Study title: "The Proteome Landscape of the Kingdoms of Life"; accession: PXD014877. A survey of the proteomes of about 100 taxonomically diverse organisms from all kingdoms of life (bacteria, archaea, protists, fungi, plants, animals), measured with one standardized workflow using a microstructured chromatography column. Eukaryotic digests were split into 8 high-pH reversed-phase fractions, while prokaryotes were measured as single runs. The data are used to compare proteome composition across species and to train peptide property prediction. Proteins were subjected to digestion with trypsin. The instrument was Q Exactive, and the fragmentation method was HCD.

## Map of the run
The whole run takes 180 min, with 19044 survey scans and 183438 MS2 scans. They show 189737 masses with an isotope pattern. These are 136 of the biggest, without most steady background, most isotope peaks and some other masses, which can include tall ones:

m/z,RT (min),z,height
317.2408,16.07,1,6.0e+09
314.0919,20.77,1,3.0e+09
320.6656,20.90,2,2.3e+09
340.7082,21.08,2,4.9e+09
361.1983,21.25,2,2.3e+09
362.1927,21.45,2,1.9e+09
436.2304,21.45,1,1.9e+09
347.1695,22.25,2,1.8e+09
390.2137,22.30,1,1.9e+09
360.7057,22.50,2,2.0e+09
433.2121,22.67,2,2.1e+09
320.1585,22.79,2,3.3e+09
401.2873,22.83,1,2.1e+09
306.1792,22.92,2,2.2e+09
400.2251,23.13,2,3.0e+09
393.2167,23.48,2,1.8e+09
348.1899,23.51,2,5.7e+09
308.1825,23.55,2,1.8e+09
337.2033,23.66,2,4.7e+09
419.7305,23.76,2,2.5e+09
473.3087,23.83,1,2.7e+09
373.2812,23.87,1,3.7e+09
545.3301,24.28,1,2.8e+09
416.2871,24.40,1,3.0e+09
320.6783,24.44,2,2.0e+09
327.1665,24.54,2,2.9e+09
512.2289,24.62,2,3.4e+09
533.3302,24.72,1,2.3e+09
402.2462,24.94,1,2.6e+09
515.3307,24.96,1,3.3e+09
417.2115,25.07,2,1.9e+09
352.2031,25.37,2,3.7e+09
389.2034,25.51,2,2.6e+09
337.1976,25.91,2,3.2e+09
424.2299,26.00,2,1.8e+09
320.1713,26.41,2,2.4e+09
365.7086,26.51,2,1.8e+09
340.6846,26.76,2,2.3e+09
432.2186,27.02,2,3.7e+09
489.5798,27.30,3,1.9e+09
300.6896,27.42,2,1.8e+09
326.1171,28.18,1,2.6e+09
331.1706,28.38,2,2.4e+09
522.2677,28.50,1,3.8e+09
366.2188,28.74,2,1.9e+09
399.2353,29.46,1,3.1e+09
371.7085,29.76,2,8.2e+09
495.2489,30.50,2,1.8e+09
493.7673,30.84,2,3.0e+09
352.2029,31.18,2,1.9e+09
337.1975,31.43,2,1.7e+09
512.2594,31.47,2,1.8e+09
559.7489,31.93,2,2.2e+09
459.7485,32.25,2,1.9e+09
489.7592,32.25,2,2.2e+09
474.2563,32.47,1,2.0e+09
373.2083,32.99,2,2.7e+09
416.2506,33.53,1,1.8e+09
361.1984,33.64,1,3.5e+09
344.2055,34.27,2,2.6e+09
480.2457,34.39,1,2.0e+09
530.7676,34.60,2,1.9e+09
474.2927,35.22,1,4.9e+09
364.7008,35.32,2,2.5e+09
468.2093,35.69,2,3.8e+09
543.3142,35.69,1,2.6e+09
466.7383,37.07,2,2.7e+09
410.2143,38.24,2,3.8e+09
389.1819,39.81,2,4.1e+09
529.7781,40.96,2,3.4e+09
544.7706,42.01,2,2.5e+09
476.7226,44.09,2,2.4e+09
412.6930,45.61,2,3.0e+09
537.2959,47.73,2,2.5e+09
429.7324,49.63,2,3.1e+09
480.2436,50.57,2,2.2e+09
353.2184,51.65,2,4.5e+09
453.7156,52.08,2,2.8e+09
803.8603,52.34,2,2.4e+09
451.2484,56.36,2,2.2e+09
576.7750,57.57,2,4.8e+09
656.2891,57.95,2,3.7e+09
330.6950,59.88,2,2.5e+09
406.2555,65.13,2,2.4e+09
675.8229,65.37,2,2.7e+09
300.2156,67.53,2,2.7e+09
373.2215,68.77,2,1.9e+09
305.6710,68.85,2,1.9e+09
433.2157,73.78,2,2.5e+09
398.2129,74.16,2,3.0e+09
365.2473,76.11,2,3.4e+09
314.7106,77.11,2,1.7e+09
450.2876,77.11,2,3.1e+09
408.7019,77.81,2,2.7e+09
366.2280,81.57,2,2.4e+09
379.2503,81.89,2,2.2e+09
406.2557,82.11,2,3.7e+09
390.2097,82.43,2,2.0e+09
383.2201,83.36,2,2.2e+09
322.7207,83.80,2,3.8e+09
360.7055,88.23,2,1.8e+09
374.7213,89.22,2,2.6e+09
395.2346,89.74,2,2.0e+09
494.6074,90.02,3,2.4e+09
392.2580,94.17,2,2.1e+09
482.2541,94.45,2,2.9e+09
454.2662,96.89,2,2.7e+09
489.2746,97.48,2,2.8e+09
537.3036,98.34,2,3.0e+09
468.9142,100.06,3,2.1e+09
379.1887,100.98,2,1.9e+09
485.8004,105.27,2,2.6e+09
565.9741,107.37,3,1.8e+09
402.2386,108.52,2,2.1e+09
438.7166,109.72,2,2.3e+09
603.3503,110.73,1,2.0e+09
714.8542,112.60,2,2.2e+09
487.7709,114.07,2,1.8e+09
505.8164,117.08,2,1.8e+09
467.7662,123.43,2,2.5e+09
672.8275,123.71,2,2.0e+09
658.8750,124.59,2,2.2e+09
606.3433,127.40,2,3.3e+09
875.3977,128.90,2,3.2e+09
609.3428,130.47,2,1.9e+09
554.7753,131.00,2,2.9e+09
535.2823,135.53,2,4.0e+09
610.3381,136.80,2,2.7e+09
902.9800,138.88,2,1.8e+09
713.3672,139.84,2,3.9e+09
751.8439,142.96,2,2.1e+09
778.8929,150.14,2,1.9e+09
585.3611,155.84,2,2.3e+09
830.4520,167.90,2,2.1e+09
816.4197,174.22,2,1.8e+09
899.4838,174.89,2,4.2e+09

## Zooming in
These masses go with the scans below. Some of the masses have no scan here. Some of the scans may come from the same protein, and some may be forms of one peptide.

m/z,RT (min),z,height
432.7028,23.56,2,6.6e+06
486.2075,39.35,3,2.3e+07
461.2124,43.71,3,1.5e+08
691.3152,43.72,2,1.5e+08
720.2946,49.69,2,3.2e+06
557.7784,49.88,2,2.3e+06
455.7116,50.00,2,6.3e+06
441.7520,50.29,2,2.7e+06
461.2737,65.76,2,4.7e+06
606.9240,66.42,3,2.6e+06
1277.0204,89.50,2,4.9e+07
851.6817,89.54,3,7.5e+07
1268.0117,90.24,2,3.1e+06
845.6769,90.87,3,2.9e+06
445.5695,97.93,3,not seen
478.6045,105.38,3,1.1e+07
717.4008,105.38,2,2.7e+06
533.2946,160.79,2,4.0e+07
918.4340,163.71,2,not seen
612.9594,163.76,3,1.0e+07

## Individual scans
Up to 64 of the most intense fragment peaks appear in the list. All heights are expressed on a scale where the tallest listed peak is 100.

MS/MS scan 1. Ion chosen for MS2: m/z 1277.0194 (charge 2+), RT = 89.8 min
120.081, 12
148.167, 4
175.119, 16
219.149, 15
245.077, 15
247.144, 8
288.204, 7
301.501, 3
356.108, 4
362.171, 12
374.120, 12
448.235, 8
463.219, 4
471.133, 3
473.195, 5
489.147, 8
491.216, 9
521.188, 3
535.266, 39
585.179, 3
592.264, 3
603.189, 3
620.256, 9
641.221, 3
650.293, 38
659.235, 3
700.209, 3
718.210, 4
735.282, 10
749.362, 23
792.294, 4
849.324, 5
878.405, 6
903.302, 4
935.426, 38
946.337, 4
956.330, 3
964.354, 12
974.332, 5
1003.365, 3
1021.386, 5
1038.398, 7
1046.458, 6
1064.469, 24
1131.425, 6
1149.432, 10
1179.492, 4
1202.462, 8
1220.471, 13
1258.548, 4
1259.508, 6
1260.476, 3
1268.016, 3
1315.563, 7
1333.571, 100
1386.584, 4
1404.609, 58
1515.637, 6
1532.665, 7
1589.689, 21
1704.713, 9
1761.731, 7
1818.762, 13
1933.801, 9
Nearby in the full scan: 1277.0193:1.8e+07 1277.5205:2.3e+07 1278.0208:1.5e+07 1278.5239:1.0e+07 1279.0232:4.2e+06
Identified fragments:
- 175.119: y1
- 288.204: y2
- 448.235: y3
- 535.266: y4
- 650.293: y5
- 749.362: y6
- 878.405: y7
- 935.426: y8
- 1064.469: y9
- 1179.492: y10
- 1333.571: y12
- 1404.609: y13
- 1532.665: y14
- 1589.689: y15
- 1704.713: y16
- 1761.731: y17
- 1818.762: y18
- 247.144: b2
- 362.171: b3
- 491.216: b4
- 620.256: b5
- 735.282: b6
- 849.324: b8
- 964.354: b9
- 1149.432: b11
- 1220.471: b12
- 1046.458: y9-H2O
- 1258.548: y11-H2O
- 1315.563: y12-H2O
- 1386.584: y13-H2O
- 1515.637: y14-NH3
- 946.337: b9-H2O
- 1003.365: b10-H2O
- 1131.425: b11-H2O
- 1202.462: b12-H2O
- 1260.476: b13-NH3
- 219.149: a2
- 463.219: a4
- 592.264: a5
- 1268.016: p-H2O 2+
- 245.077: internal-DE
- 356.108: internal-DEE-H2O
- 374.120: internal-DEE
- 489.147: internal-DEED
- 120.081: F immonium
Best hit: FVDEEDGGDGQAGPDEGEVDSC[Carbamidomethyl]LR
Posterior probability: 0.99
Other candidates: nothing close
Source protein: Actin-related protein 2/3 complex subunit 5 (ARPC5, Q5ZMV5)

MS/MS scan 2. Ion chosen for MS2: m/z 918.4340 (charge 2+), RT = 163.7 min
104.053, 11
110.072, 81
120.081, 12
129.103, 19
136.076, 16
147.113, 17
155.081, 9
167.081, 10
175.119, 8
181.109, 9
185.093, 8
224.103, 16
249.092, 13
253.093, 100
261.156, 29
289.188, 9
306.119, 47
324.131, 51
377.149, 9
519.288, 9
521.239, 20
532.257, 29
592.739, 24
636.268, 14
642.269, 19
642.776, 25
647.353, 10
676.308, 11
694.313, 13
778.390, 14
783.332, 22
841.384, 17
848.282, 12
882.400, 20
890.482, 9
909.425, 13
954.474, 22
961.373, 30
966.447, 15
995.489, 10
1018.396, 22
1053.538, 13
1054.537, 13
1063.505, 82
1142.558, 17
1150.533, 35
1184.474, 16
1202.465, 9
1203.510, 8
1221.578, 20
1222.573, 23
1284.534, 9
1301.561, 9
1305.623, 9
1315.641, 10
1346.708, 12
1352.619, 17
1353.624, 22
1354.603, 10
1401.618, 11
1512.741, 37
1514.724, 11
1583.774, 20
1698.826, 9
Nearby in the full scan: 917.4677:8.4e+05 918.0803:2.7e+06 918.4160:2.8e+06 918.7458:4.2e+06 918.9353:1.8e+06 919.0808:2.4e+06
Identified fragments:
- 147.113: y1
- 261.156: y2
- 521.239: y4
- 636.268: y5
- 783.332: y6
- 882.400: y7
- 995.489: y8
- 1142.558: y9
- 1512.741: y13
- 1583.774: y14
- 253.093: b2
- 324.131: b3
- 694.313: b7
- 841.384: b8
- 954.474: b9
- 1053.538: b10
- 1315.641: b12
- 129.103: y1-H2O
- 306.119: b3-H2O
- 676.308: b7-H2O
- 909.425: p-H2O 2+
- 167.081: internal-PS-H2O
- 185.093: internal-PS
- 104.053: M immonium
- 110.072: H immonium
- 120.081: F immonium
- 1054.537: b10 13C
Best hit: HDAPSSVFIVFDMENK
Posterior probability: 0.99
Other candidates: nothing close
Source protein: Carboxypeptidase D (CPD, A0A8V1AK78)

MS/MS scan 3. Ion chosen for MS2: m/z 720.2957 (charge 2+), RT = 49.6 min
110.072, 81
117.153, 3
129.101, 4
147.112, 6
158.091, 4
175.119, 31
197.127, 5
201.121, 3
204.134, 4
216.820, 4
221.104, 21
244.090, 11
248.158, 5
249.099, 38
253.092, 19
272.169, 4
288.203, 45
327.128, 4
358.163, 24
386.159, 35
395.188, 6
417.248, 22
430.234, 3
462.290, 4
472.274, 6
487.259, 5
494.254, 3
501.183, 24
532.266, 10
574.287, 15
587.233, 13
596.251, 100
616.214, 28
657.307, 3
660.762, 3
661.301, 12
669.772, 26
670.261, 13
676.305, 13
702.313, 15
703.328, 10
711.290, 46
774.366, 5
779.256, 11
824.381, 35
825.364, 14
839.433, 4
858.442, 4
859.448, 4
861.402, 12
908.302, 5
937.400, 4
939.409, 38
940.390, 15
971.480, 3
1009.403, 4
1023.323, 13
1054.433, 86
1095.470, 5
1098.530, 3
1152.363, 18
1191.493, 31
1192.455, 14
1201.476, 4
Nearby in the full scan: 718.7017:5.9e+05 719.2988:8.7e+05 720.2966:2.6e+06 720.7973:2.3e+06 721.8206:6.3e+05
Identified fragments:
- 175.119: y1
- 288.203: y2
- 417.248: y3
- 824.381: y6
- 939.409: y7
- 1054.433: y8
- 1191.493: y9
- 596.251: y9 2+
- 249.099: b2
- 386.159: b3
- 501.183: b4
- 616.214: b5
- 158.091: y1-NH3
- 221.104: a2
- 358.163: a3
- 711.290: p-H2O 2+
- 253.092: internal-HD
- 110.072: H immonium
Best hit: [Gln->pyro-Glu]-QHHDDYEDEIR
Posterior probability: 0.99
Other candidates: nothing close
Source protein: Carboxypeptidase D (CPD, A0A8V1AK78)

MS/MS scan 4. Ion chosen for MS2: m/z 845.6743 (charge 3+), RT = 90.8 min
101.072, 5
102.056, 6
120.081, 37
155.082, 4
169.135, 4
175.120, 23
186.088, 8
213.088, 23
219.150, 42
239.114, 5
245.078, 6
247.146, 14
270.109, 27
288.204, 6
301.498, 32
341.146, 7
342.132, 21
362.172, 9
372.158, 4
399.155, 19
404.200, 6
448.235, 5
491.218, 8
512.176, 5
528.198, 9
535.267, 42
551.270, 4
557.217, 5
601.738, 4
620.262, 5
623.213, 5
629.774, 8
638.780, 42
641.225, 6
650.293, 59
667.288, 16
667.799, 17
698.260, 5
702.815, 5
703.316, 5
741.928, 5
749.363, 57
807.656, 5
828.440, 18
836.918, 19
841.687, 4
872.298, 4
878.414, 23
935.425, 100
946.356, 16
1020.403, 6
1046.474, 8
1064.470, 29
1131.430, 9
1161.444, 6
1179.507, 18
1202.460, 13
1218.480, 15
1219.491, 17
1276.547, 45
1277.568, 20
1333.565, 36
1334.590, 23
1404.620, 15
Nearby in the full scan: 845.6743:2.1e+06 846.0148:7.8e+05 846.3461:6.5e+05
Identified fragments:
- 175.120: y1
- 288.204: y2
- 448.235: y3
- 535.267: y4
- 650.293: y5
- 749.363: y6
- 878.414: y7
- 935.425: y8
- 1064.470: y9
- 1179.507: y10
- 1276.547: y11
- 638.780: y11 2+
- 1333.565: y12
- 667.288: y12 2+
- 1404.620: y13
- 702.815: y13 2+
- 247.146: b2
- 362.172: b3
- 491.218: b4
- 620.262: b5
- 946.356: b9
- 1131.430: b11
- 1202.460: b12
- 1046.474: y9-H2O
- 629.774: y11-H2O 2+
- 219.150: a2
- 155.082: internal-GP
- 186.088: internal-GQ
- 213.088: internal-PD
- 245.078: internal-DE
- 270.109: internal-GPD
- 341.146: internal-AGPD
- 342.132: internal-PDE
- 399.155: internal-GPDE
- 528.198: internal-PDEGE
- 101.072: Q immonium
- 102.056: E immonium
- 120.081: F immonium
- 703.316: y13 2+ 13C
Best hit: FVDEED[Dehydrated]GGDGQAGPDEGEVDSC[Carbamidomethyl]LR
Posterior probability: 0.40
Other candidates: FVDEEDGGD[Dehydrated]GQAGPDEGEVDSC[Carbamidomethyl]LR (0.40)
Source protein: Actin-related protein 2/3 complex subunit 5 (ARPC5, Q5ZMV5)

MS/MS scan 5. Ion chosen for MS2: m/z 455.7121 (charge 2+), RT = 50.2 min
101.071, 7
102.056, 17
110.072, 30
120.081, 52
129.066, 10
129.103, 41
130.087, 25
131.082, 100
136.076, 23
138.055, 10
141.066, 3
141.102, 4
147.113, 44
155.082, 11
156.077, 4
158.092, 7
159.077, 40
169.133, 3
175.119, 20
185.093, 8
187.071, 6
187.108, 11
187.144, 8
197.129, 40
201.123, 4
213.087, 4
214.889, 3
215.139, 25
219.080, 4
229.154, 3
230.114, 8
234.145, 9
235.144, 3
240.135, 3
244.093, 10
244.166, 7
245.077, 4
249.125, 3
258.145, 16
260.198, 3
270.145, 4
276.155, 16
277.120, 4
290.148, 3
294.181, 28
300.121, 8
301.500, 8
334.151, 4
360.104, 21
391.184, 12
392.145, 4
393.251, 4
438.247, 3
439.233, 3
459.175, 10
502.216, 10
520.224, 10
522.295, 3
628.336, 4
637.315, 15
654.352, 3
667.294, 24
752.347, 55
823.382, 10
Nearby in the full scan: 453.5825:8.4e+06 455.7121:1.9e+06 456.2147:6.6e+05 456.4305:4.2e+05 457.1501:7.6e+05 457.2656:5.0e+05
Identified fragments:
- 147.113: y1
- 294.181: y2
- 393.251: y3
- 522.295: y4
- 637.315: y5
- 752.347: y6
- 823.382: y7
- 159.077: b2
- 129.103: y1-H2O
- 130.087: y1-NH3
- 141.066: b2-H2O
- 131.082: a2
- 187.071: internal-AD
- 245.077: internal-DE
- 360.104: internal-DDE
- 459.175: internal-DDEV
- 102.056: E immonium
- 120.081: F immonium
Best hit: SADDEVFK
Posterior probability: 0.98
Other candidates: nothing close
Source protein: Carboxypeptidase D (CPD, A0A8V1AK78)

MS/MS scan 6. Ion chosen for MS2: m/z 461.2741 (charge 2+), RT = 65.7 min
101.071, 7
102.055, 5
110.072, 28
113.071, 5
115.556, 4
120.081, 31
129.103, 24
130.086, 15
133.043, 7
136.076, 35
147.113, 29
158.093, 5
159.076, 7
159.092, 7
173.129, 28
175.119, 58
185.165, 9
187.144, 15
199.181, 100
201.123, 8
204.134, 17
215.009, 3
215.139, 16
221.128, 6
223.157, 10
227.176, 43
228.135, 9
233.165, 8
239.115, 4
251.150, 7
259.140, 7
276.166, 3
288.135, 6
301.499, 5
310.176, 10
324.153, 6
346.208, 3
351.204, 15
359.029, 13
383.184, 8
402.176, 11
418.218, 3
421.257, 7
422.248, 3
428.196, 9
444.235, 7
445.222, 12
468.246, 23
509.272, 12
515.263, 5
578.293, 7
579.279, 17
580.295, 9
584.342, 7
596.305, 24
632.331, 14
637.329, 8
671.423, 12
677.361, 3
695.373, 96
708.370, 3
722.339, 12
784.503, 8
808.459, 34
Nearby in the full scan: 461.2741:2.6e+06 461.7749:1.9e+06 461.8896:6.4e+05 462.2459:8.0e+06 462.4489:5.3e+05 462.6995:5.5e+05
Identified fragments:
- 147.113: y1
- 310.176: y2
- 468.246: y4
- 596.305: y5
- 695.373: y6
- 808.459: y7
- 227.176: b2
- 129.103: y1-H2O
- 130.086: y1-NH3
- 578.293: y5-H2O
- 579.279: y5-NH3
- 677.361: y6-H2O
- 199.181: a2
- 159.076: internal-GT
- 228.135: internal-VQ
- 101.071: Q immonium
- 136.076: Y immonium
Best hit: LLVQGTYK
Posterior probability: 0.95
Other candidates: nothing close
Source protein: Carboxypeptidase D (CPD, A0A8V1AK78)
Probably co-isolated: YTHIC[Carbamidomethyl]AGASAFGK, charge 3, m/z 461.56; its peaks: y2 204.134, y3 351.204, b3 402.176, y5 509.272, b4 515.263, y7 637.329, y8 708.370

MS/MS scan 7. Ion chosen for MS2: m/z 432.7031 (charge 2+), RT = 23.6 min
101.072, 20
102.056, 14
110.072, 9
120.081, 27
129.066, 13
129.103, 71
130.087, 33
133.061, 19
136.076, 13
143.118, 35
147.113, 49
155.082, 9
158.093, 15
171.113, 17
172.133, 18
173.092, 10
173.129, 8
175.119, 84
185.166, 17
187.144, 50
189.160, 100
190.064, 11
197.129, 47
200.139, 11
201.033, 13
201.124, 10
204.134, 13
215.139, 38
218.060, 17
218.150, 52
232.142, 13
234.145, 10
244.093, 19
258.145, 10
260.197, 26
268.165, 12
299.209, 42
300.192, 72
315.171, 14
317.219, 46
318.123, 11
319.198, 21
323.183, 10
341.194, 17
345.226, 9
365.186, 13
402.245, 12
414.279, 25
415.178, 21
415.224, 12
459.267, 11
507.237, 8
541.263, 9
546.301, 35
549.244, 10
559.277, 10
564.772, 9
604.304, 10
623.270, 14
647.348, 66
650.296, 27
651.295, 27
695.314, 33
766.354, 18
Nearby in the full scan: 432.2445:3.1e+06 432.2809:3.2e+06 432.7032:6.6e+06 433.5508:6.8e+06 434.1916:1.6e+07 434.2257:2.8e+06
Identified fragments:
- 175.119: y1
- 232.142: y2
- 345.226: y3
- 459.267: y4
- 546.301: y5
- 647.348: y6
- 218.060: b2
- 158.093: y1-NH3
- 315.171: y6-H2O 2+
- 190.064: a2
Best hit: GC[Carbamidomethyl]TSNIGR
Posterior probability: 0.95
Other candidates: nothing close
Source protein: Carboxypeptidase D (CPD, A0A8V1AK78)

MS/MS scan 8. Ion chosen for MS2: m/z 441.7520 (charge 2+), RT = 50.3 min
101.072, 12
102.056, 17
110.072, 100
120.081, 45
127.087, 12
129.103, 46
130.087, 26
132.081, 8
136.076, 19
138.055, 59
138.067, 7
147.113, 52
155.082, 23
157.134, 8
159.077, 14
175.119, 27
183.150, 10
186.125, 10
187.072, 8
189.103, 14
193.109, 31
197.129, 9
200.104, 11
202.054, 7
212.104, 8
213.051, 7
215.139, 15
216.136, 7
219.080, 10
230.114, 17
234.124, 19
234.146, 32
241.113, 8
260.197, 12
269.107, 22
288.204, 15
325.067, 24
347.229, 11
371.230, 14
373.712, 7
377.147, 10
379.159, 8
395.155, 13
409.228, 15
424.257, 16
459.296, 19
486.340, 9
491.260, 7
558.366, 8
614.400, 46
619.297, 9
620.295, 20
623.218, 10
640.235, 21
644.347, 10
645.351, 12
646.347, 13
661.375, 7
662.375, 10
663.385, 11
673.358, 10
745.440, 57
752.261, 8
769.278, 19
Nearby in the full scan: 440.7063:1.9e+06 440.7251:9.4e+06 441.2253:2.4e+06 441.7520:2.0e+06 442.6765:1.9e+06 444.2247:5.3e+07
Identified fragments:
- 175.119: y1
- 486.340: y4
- 614.400: y5
- 745.440: y6
- 269.107: b2
- 379.159: b3-H2O
- 241.113: a2
- 101.072: Q immonium
- 110.072: H immonium
Best hit: HMQVLVR
Posterior probability: 0.95
Other candidates: nothing close
Source protein: Carboxypeptidase D (CPD, A0A8V1AK78)

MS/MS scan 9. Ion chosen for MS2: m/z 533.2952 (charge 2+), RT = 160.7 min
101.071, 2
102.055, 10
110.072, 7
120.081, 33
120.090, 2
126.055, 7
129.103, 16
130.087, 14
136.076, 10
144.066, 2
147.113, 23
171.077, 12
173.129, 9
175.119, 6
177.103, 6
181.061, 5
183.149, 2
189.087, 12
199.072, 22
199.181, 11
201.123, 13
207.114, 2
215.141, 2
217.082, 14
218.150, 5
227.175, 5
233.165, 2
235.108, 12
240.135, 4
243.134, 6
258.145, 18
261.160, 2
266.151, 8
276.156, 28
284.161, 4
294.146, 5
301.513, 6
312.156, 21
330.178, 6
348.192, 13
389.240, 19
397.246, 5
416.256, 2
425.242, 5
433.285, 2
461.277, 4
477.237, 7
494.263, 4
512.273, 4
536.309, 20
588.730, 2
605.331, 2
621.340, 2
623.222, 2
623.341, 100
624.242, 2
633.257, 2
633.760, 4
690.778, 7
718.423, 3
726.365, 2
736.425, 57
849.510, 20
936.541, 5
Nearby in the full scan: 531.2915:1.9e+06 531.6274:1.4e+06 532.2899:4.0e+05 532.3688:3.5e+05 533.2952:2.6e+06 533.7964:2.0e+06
Identified fragments:
- 147.113: y1
- 276.156: y2
- 389.240: y3
- 536.309: y4
- 623.341: y5
- 736.425: y6
- 849.510: y7
- 936.541: y8
- 217.082: b2
- 129.103: y1-H2O
- 130.087: y1-NH3
- 258.145: y2-H2O
- 605.331: y5-H2O
- 416.256: y7-H2O 2+
- 199.072: b2-H2O
- 312.156: b3-H2O
- 425.242: b4-H2O
- 512.273: b5-H2O
- 102.055: a1
- 189.087: a2
- 173.129: internal-SL-CO
- 199.181: internal-LL-CO
- 201.123: internal-SL
- 207.114: internal-SF-CO
- 215.141: internal-IE-CO
- 227.175: internal-LL
- 233.165: internal-FI-CO
- 235.108: internal-SF
- 243.134: internal-IE
- 261.160: internal-FI
- 348.192: internal-LSF
- 461.277: internal-LLSF
- 477.237: internal-SFIE
- 120.081: F immonium
Best hit: ESLLSFIEK
Posterior probability: 0.99
Other candidates: nothing close
Source protein: Carboxypeptidase D (CPD, A0A8V1AK78)

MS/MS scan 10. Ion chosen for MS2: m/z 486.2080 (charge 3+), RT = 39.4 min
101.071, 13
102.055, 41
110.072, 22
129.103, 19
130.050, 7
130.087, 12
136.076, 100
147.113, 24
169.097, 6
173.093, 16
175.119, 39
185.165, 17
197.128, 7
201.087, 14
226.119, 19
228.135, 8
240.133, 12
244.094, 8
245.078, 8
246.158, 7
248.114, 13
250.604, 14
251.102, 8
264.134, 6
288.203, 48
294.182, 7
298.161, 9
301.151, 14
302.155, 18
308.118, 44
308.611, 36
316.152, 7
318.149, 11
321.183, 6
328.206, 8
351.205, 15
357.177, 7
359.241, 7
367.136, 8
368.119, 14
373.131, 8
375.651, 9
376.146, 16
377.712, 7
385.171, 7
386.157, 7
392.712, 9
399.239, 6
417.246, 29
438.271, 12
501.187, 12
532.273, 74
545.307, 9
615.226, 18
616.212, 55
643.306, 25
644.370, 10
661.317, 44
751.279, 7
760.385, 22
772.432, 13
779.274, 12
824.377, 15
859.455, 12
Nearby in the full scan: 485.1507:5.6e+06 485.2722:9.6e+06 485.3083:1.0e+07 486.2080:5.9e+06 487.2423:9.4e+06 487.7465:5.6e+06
Against scan 3, this peptide measures about 17.03 Da heavier. Recurring here: scan 3's y1, y2, y3 and y6.
Identified fragments:
- 175.119: y1
- 288.203: y2
- 417.246: y3
- 532.273: y4
- 661.317: y5
- 824.377: y6
- 399.239: y3-H2O
- 643.306: y5-H2O
- 248.114: b2-H2O
- 385.171: b3-H2O
- 386.157: b3-NH3
- 501.187: b4-NH3
- 250.604: b4-H2O 2+
- 615.226: b5-H2O
- 616.212: b5-NH3
- 308.118: b5-H2O 2+
- 308.611: b5-NH3 2+
- 779.274: b6-NH3
- 101.071: a1
- 245.078: internal-ED
- 368.119: internal-HDD
- 102.055: E immonium
- 110.072: H immonium
- 136.076: Y immonium
Best hit: QHHDDYEDEIR
Posterior probability: 0.99
Other candidates: nothing close
Source protein: Carboxypeptidase D (CPD, A0A8V1AK78)

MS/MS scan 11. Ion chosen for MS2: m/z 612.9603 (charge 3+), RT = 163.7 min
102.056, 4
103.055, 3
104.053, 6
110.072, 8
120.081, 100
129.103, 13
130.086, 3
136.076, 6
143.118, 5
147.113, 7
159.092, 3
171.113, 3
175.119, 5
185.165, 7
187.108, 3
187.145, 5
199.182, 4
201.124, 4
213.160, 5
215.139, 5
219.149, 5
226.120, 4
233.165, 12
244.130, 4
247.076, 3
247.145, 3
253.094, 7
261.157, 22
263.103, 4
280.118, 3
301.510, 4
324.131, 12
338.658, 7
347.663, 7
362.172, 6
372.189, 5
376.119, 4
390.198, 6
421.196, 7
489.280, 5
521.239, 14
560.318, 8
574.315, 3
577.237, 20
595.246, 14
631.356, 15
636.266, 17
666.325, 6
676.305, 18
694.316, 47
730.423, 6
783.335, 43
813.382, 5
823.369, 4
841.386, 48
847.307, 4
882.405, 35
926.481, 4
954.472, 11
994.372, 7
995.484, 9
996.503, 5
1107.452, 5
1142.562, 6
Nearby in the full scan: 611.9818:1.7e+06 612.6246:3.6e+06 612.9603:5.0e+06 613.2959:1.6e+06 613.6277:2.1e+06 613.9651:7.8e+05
Identified fragments:
- 147.113: y1
- 261.157: y2
- 390.198: y3
- 521.239: y4
- 636.266: y5
- 783.335: y6
- 882.405: y7
- 995.484: y8
- 1142.562: y9
- 253.094: b2
- 324.131: b3
- 595.246: b6
- 694.316: b7
- 347.663: b7 2+
- 841.386: b8
- 421.196: b8 2+
- 954.472: b9
- 129.103: y1-H2O
- 130.086: y1-NH3
- 244.130: y2-NH3
- 372.189: y3-H2O
- 577.237: b6-H2O
- 676.305: b7-H2O
- 338.658: b7-H2O 2+
- 823.369: b8-H2O
- 666.325: a7
- 185.165: internal-IV-CO
- 187.108: internal-SV
- 213.160: internal-IV
- 219.149: internal-VF-CO
- 247.076: internal-DM
- 247.145: internal-VF
- 263.103: internal-FD
- 362.172: internal-VFD
- 376.119: internal-DME
- 102.056: E immonium
- 104.053: M immonium
- 110.072: H immonium
- 120.081: F immonium
Best hit: HDAPSSVFIVFDMENK via the M+1 peak
Posterior probability: 0.99
Other candidates: nothing close
Source protein: Carboxypeptidase D (CPD, A0A8V1AK78)

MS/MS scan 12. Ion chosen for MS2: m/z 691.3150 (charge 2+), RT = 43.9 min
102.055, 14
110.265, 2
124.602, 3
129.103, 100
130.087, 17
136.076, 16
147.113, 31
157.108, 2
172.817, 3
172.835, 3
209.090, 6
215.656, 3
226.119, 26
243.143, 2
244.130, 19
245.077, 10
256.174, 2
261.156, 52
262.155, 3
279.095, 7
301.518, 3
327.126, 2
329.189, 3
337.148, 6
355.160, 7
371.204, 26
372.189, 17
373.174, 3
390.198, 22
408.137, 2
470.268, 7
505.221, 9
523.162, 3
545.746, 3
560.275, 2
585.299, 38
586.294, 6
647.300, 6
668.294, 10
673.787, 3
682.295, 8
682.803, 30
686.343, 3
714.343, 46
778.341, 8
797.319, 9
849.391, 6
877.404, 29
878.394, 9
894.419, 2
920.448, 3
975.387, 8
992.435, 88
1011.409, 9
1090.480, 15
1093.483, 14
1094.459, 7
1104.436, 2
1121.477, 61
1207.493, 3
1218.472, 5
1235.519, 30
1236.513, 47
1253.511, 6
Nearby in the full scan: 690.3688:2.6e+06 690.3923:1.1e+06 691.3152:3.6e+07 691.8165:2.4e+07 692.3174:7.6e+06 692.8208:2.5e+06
Identified fragments:
- 147.113: y1
- 261.156: y2
- 390.198: y3
- 505.221: y4
- 668.294: y5
- 256.174: b2
- 371.204: b3
- 470.268: b4
- 585.299: b5
- 714.343: b6
- 877.404: b7
- 992.435: b8
- 1121.477: b9
- 1235.519: b10
- 129.103: y1-H2O
- 130.087: y1-NH3
- 243.143: y2-H2O
- 244.130: y2-NH3
- 372.189: y3-H2O
- 373.174: y3-NH3
- 686.343: a6
- 1093.483: a9
- 682.803: p-NH3 2+
- 245.077: internal-DE
- 279.095: internal-YD
- 102.055: E immonium
- 136.076: Y immonium
Best hit: RVDVDEYDENK
Posterior probability: 0.99
Other candidates: nothing close
Source protein: Actin-related protein 2/3 complex subunit 5 (ARPC5, Q5ZMV5)

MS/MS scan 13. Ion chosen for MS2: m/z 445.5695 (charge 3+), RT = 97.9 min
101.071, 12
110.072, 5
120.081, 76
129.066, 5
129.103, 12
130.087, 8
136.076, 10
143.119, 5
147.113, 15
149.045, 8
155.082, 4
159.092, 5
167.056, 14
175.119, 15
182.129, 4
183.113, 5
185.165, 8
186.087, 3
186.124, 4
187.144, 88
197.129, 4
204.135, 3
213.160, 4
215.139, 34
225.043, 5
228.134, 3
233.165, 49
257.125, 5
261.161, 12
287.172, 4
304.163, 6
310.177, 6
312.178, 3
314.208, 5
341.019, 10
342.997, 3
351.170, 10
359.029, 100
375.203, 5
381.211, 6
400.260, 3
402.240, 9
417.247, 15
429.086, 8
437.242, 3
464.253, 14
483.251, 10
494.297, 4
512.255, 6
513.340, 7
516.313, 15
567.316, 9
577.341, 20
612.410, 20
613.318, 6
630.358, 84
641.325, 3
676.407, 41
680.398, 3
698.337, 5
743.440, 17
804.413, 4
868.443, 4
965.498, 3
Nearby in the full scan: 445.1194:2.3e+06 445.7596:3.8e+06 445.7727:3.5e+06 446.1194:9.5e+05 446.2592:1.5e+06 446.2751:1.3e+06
Identified fragments:
- 175.119: y1
- 312.178: y2
- 512.255: y4
- 698.337: y5
- 868.443: y7
- 965.498: y8
- 483.251: y8 2+
- 129.066: b2
- 257.125: b3
- 101.071: a2
- 110.072: H immonium
- 159.092: W immonium
Best hit: AGQLPGLWAEHR
Posterior probability: 0.85
Other candidates: nothing close
Source protein: Carboxypeptidase D (CPD, A0A8V1AK78)

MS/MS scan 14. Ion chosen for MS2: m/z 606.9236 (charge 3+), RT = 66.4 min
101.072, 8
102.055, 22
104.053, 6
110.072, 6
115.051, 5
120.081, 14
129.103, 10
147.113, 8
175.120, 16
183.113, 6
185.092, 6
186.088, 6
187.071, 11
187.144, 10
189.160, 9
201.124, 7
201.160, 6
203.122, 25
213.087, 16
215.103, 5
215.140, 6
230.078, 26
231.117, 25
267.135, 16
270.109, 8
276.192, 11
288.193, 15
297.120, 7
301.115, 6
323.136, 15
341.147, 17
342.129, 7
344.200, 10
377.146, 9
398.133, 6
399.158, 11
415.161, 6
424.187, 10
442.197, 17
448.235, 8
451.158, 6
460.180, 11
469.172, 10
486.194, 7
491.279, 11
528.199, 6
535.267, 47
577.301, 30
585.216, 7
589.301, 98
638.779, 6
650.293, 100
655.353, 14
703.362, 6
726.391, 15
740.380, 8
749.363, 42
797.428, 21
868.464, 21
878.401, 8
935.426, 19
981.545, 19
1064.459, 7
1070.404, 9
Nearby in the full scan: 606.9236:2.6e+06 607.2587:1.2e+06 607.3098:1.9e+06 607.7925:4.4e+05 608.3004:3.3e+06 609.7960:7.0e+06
Relative to scan 1, the neutral mass is about 734.28 Da lighter. The peaks in common include that scan's y1, y3, y4, y5, y6, y7 and y8. Shifted by that mass: that scan's b8 to 115.051 (b2 here), b9 to 230.078 (b3 here), b11 to 415.161 (b5 here), b12 to 486.194 (b6 here).
Identified fragments:
- 175.120: y1
- 448.235: y3
- 535.267: y4
- 650.293: y5
- 749.363: y6
- 878.401: y7
- 935.426: y8
- 638.779: y11 2+
- 115.051: b2
- 230.078: b3
- 415.161: b5
- 486.194: b6
- 1070.404: b12
- 398.133: b5-NH3
- 469.172: b6-NH3
- 270.109: internal-GPD
- 301.115: internal-DGQ
- 341.147: internal-AGPD
- 342.129: internal-PDE
- 101.072: Q immonium
- 102.055: E immonium
Best hit: GGDGQAGPDEGEVDSC[Carbamidomethyl]LR
Posterior probability: 0.99
Other candidates: nothing close
Source protein: Actin-related protein 2/3 complex subunit 5 (ARPC5, Q5ZMV5)

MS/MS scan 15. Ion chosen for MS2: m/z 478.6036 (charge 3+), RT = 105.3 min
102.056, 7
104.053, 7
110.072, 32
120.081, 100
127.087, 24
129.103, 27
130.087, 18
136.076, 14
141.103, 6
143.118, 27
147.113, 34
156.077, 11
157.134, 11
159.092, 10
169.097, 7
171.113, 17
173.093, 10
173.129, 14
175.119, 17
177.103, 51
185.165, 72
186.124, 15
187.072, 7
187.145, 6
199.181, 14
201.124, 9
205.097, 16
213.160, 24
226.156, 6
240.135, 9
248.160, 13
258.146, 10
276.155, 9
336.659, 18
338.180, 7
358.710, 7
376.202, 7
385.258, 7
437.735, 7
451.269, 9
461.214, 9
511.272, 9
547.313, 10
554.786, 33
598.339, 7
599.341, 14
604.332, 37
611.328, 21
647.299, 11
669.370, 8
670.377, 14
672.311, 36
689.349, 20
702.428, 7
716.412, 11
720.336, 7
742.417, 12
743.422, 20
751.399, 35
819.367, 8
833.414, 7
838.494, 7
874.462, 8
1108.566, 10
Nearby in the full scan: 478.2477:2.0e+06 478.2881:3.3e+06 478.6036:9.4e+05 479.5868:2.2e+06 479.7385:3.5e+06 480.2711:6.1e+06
Identified fragments:
- 147.113: y1
- 276.155: y2
- 689.349: y6
- 874.462: y7
- 437.735: y7 2+
- 511.272: y8 2+
- 1108.566: y9
- 554.786: y9 2+
- 611.328: y10 2+
- 213.160: b2
- 129.103: y1-H2O
- 130.087: y1-NH3
- 258.146: y2-H2O
- 185.165: a2
- 102.056: E immonium
- 120.081: F immonium
Best hit: VLISFK[Carbamidomethyl]ANDIEK
Posterior probability: 0.90
Other candidates: nothing close
Source protein: Actin-related protein 2/3 complex subunit 5 (ARPC5, Q5ZMV5)

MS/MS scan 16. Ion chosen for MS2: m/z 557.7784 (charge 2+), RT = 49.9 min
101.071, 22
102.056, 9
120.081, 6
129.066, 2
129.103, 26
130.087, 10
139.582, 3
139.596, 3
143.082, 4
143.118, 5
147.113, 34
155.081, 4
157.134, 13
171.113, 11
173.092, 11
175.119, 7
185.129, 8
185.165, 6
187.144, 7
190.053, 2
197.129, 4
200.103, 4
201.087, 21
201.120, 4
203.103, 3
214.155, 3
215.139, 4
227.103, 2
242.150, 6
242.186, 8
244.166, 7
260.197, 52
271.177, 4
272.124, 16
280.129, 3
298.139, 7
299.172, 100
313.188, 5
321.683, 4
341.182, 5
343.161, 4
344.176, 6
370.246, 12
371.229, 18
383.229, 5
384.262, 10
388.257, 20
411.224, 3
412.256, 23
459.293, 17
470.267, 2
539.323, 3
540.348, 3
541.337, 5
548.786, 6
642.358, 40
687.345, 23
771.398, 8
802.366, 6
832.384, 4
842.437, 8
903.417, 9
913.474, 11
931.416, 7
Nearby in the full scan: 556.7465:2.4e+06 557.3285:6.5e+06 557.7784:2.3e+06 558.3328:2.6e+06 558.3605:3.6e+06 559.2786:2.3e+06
Identified fragments:
- 175.119: y1
- 642.358: y6
- 321.683: y6 2+
- 771.398: y7
- 842.437: y8
- 913.474: y9
- 201.087: b2
- 272.124: b3
- 343.161: b4
- 271.177: y2-NH3
- 173.092: a2
- 102.056: E immonium
Best hit: AEAAEPGEALR via the M+1 peak
Posterior probability: 0.90
Other candidates: nothing close
Source protein: Carboxypeptidase D (CPD, A0A8V1AK78)

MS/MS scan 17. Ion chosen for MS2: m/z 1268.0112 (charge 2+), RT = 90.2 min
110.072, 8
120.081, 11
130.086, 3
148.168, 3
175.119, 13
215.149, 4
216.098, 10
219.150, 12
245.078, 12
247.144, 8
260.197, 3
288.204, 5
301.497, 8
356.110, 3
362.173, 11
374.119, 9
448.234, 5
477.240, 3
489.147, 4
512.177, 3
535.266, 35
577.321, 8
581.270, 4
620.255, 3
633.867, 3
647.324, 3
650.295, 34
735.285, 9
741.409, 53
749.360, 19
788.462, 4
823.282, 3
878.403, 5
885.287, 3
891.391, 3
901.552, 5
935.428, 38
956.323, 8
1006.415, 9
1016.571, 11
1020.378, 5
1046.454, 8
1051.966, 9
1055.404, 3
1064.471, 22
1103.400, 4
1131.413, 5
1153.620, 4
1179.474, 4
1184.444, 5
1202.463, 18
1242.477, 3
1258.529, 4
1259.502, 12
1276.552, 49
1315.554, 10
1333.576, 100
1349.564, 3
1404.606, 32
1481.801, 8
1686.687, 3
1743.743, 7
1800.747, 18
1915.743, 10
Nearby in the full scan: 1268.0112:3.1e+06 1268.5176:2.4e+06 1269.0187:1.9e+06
Relative to scan 1, the neutral mass is about 18.02 Da lighter. The peaks in common include that scan's y4, y5, y6, y7, y8, y9, y12 and y13. Shifted by that mass: scan 1's b11 to 1131.413, b12 to 1202.463, y16 to 1686.687, y17 to 1743.743, y18 to 1800.747.
Identified fragments:
- 175.119: y1
- 288.204: y2
- 448.234: y3
- 535.266: y4
- 650.295: y5
- 749.360: y6
- 878.403: y7
- 935.428: y8
- 1064.471: y9
- 1276.552: y11
- 1333.576: y12
- 1404.606: y13
- 1686.687: y16
- 1743.743: y17
- 1800.747: y18
- 1915.743: y19
- 247.144: b2
- 362.173: b3
- 620.255: b5
- 735.285: b6
- 1131.413: b11
- 1202.463: b12
- 1259.502: b13
- 1046.454: y9-H2O
- 1258.529: y11-H2O
- 1315.554: y12-H2O
- 1184.444: b12-H2O
- 219.150: a2
- 245.078: internal-DE
- 356.110: internal-DEE-H2O
- 374.119: internal-DEE
- 489.147: internal-DEED
- 120.081: F immonium
Best hit: FVDEEDGGD[Dehydrated]GQAGPDEGEVDSC[Carbamidomethyl]LR
Posterior probability: 0.85
Other candidates: nothing close
Source protein: Actin-related protein 2/3 complex subunit 5 (ARPC5, Q5ZMV5)

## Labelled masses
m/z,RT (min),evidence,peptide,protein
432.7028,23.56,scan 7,GC[Carbamidomethyl]TSNIGR,CPD
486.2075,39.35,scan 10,QHHDDYEDEIR,CPD
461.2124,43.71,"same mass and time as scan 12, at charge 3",RVDVDEYDENK,ARPC5
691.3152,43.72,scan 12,RVDVDEYDENK,ARPC5
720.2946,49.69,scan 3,[Gln->pyro-Glu]-QHHDDYEDEIR,CPD
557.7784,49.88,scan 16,AEAAEPGEALR via the M+1 peak,CPD
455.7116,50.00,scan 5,SADDEVFK,CPD
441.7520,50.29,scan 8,HMQVLVR,CPD
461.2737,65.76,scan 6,LLVQGTYK,CPD
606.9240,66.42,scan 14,GGDGQAGPDEGEVDSC[Carbamidomethyl]LR,ARPC5
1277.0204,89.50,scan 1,FVDEEDGGDGQAGPDEGEVDSC[Carbamidomethyl]LR,ARPC5
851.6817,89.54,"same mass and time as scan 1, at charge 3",FVDEEDGGDGQAGPDEGEVDSC[Carbamidomethyl]LR,ARPC5
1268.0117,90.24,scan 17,FVDEEDGGD[Dehydrated]GQAGPDEGEVDSC[Carbamidomethyl]LR,ARPC5
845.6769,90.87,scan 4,FVDEED[Dehydrated]GGDGQAGPDEGEVDSC[Carbamidomethyl]LR (site uncertain),ARPC5
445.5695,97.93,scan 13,AGQLPGLWAEHR,CPD
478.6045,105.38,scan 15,VLISFK[Carbamidomethyl]ANDIEK,ARPC5
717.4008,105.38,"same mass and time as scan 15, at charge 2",VLISFK[Carbamidomethyl]ANDIEK,ARPC5
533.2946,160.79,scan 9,ESLLSFIEK,CPD
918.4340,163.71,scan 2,HDAPSSVFIVFDMENK,CPD
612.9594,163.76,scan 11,HDAPSSVFIVFDMENK via the M+1 peak,CPD

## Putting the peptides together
- Scans 1, 4, 12, 14, 15 and 17: 4 peptides of Actin-related protein 2/3 complex subunit 5 (ARPC5, Q5ZMV5). These scans cover residues 13-47 and 82-93 of its 151 residues.
- Scans 2, 3, 5, 6, 7, 8, 9, 10, 11, 13 and 16: 9 peptides of Carboxypeptidase D (CPD, A0A8V1AK78). These scans cover residues 36-46, 256-263, 345-353, 814-821, 1022-1029, 1170-1181, 1250-1272 and 1319-1329 of its 1360 residues.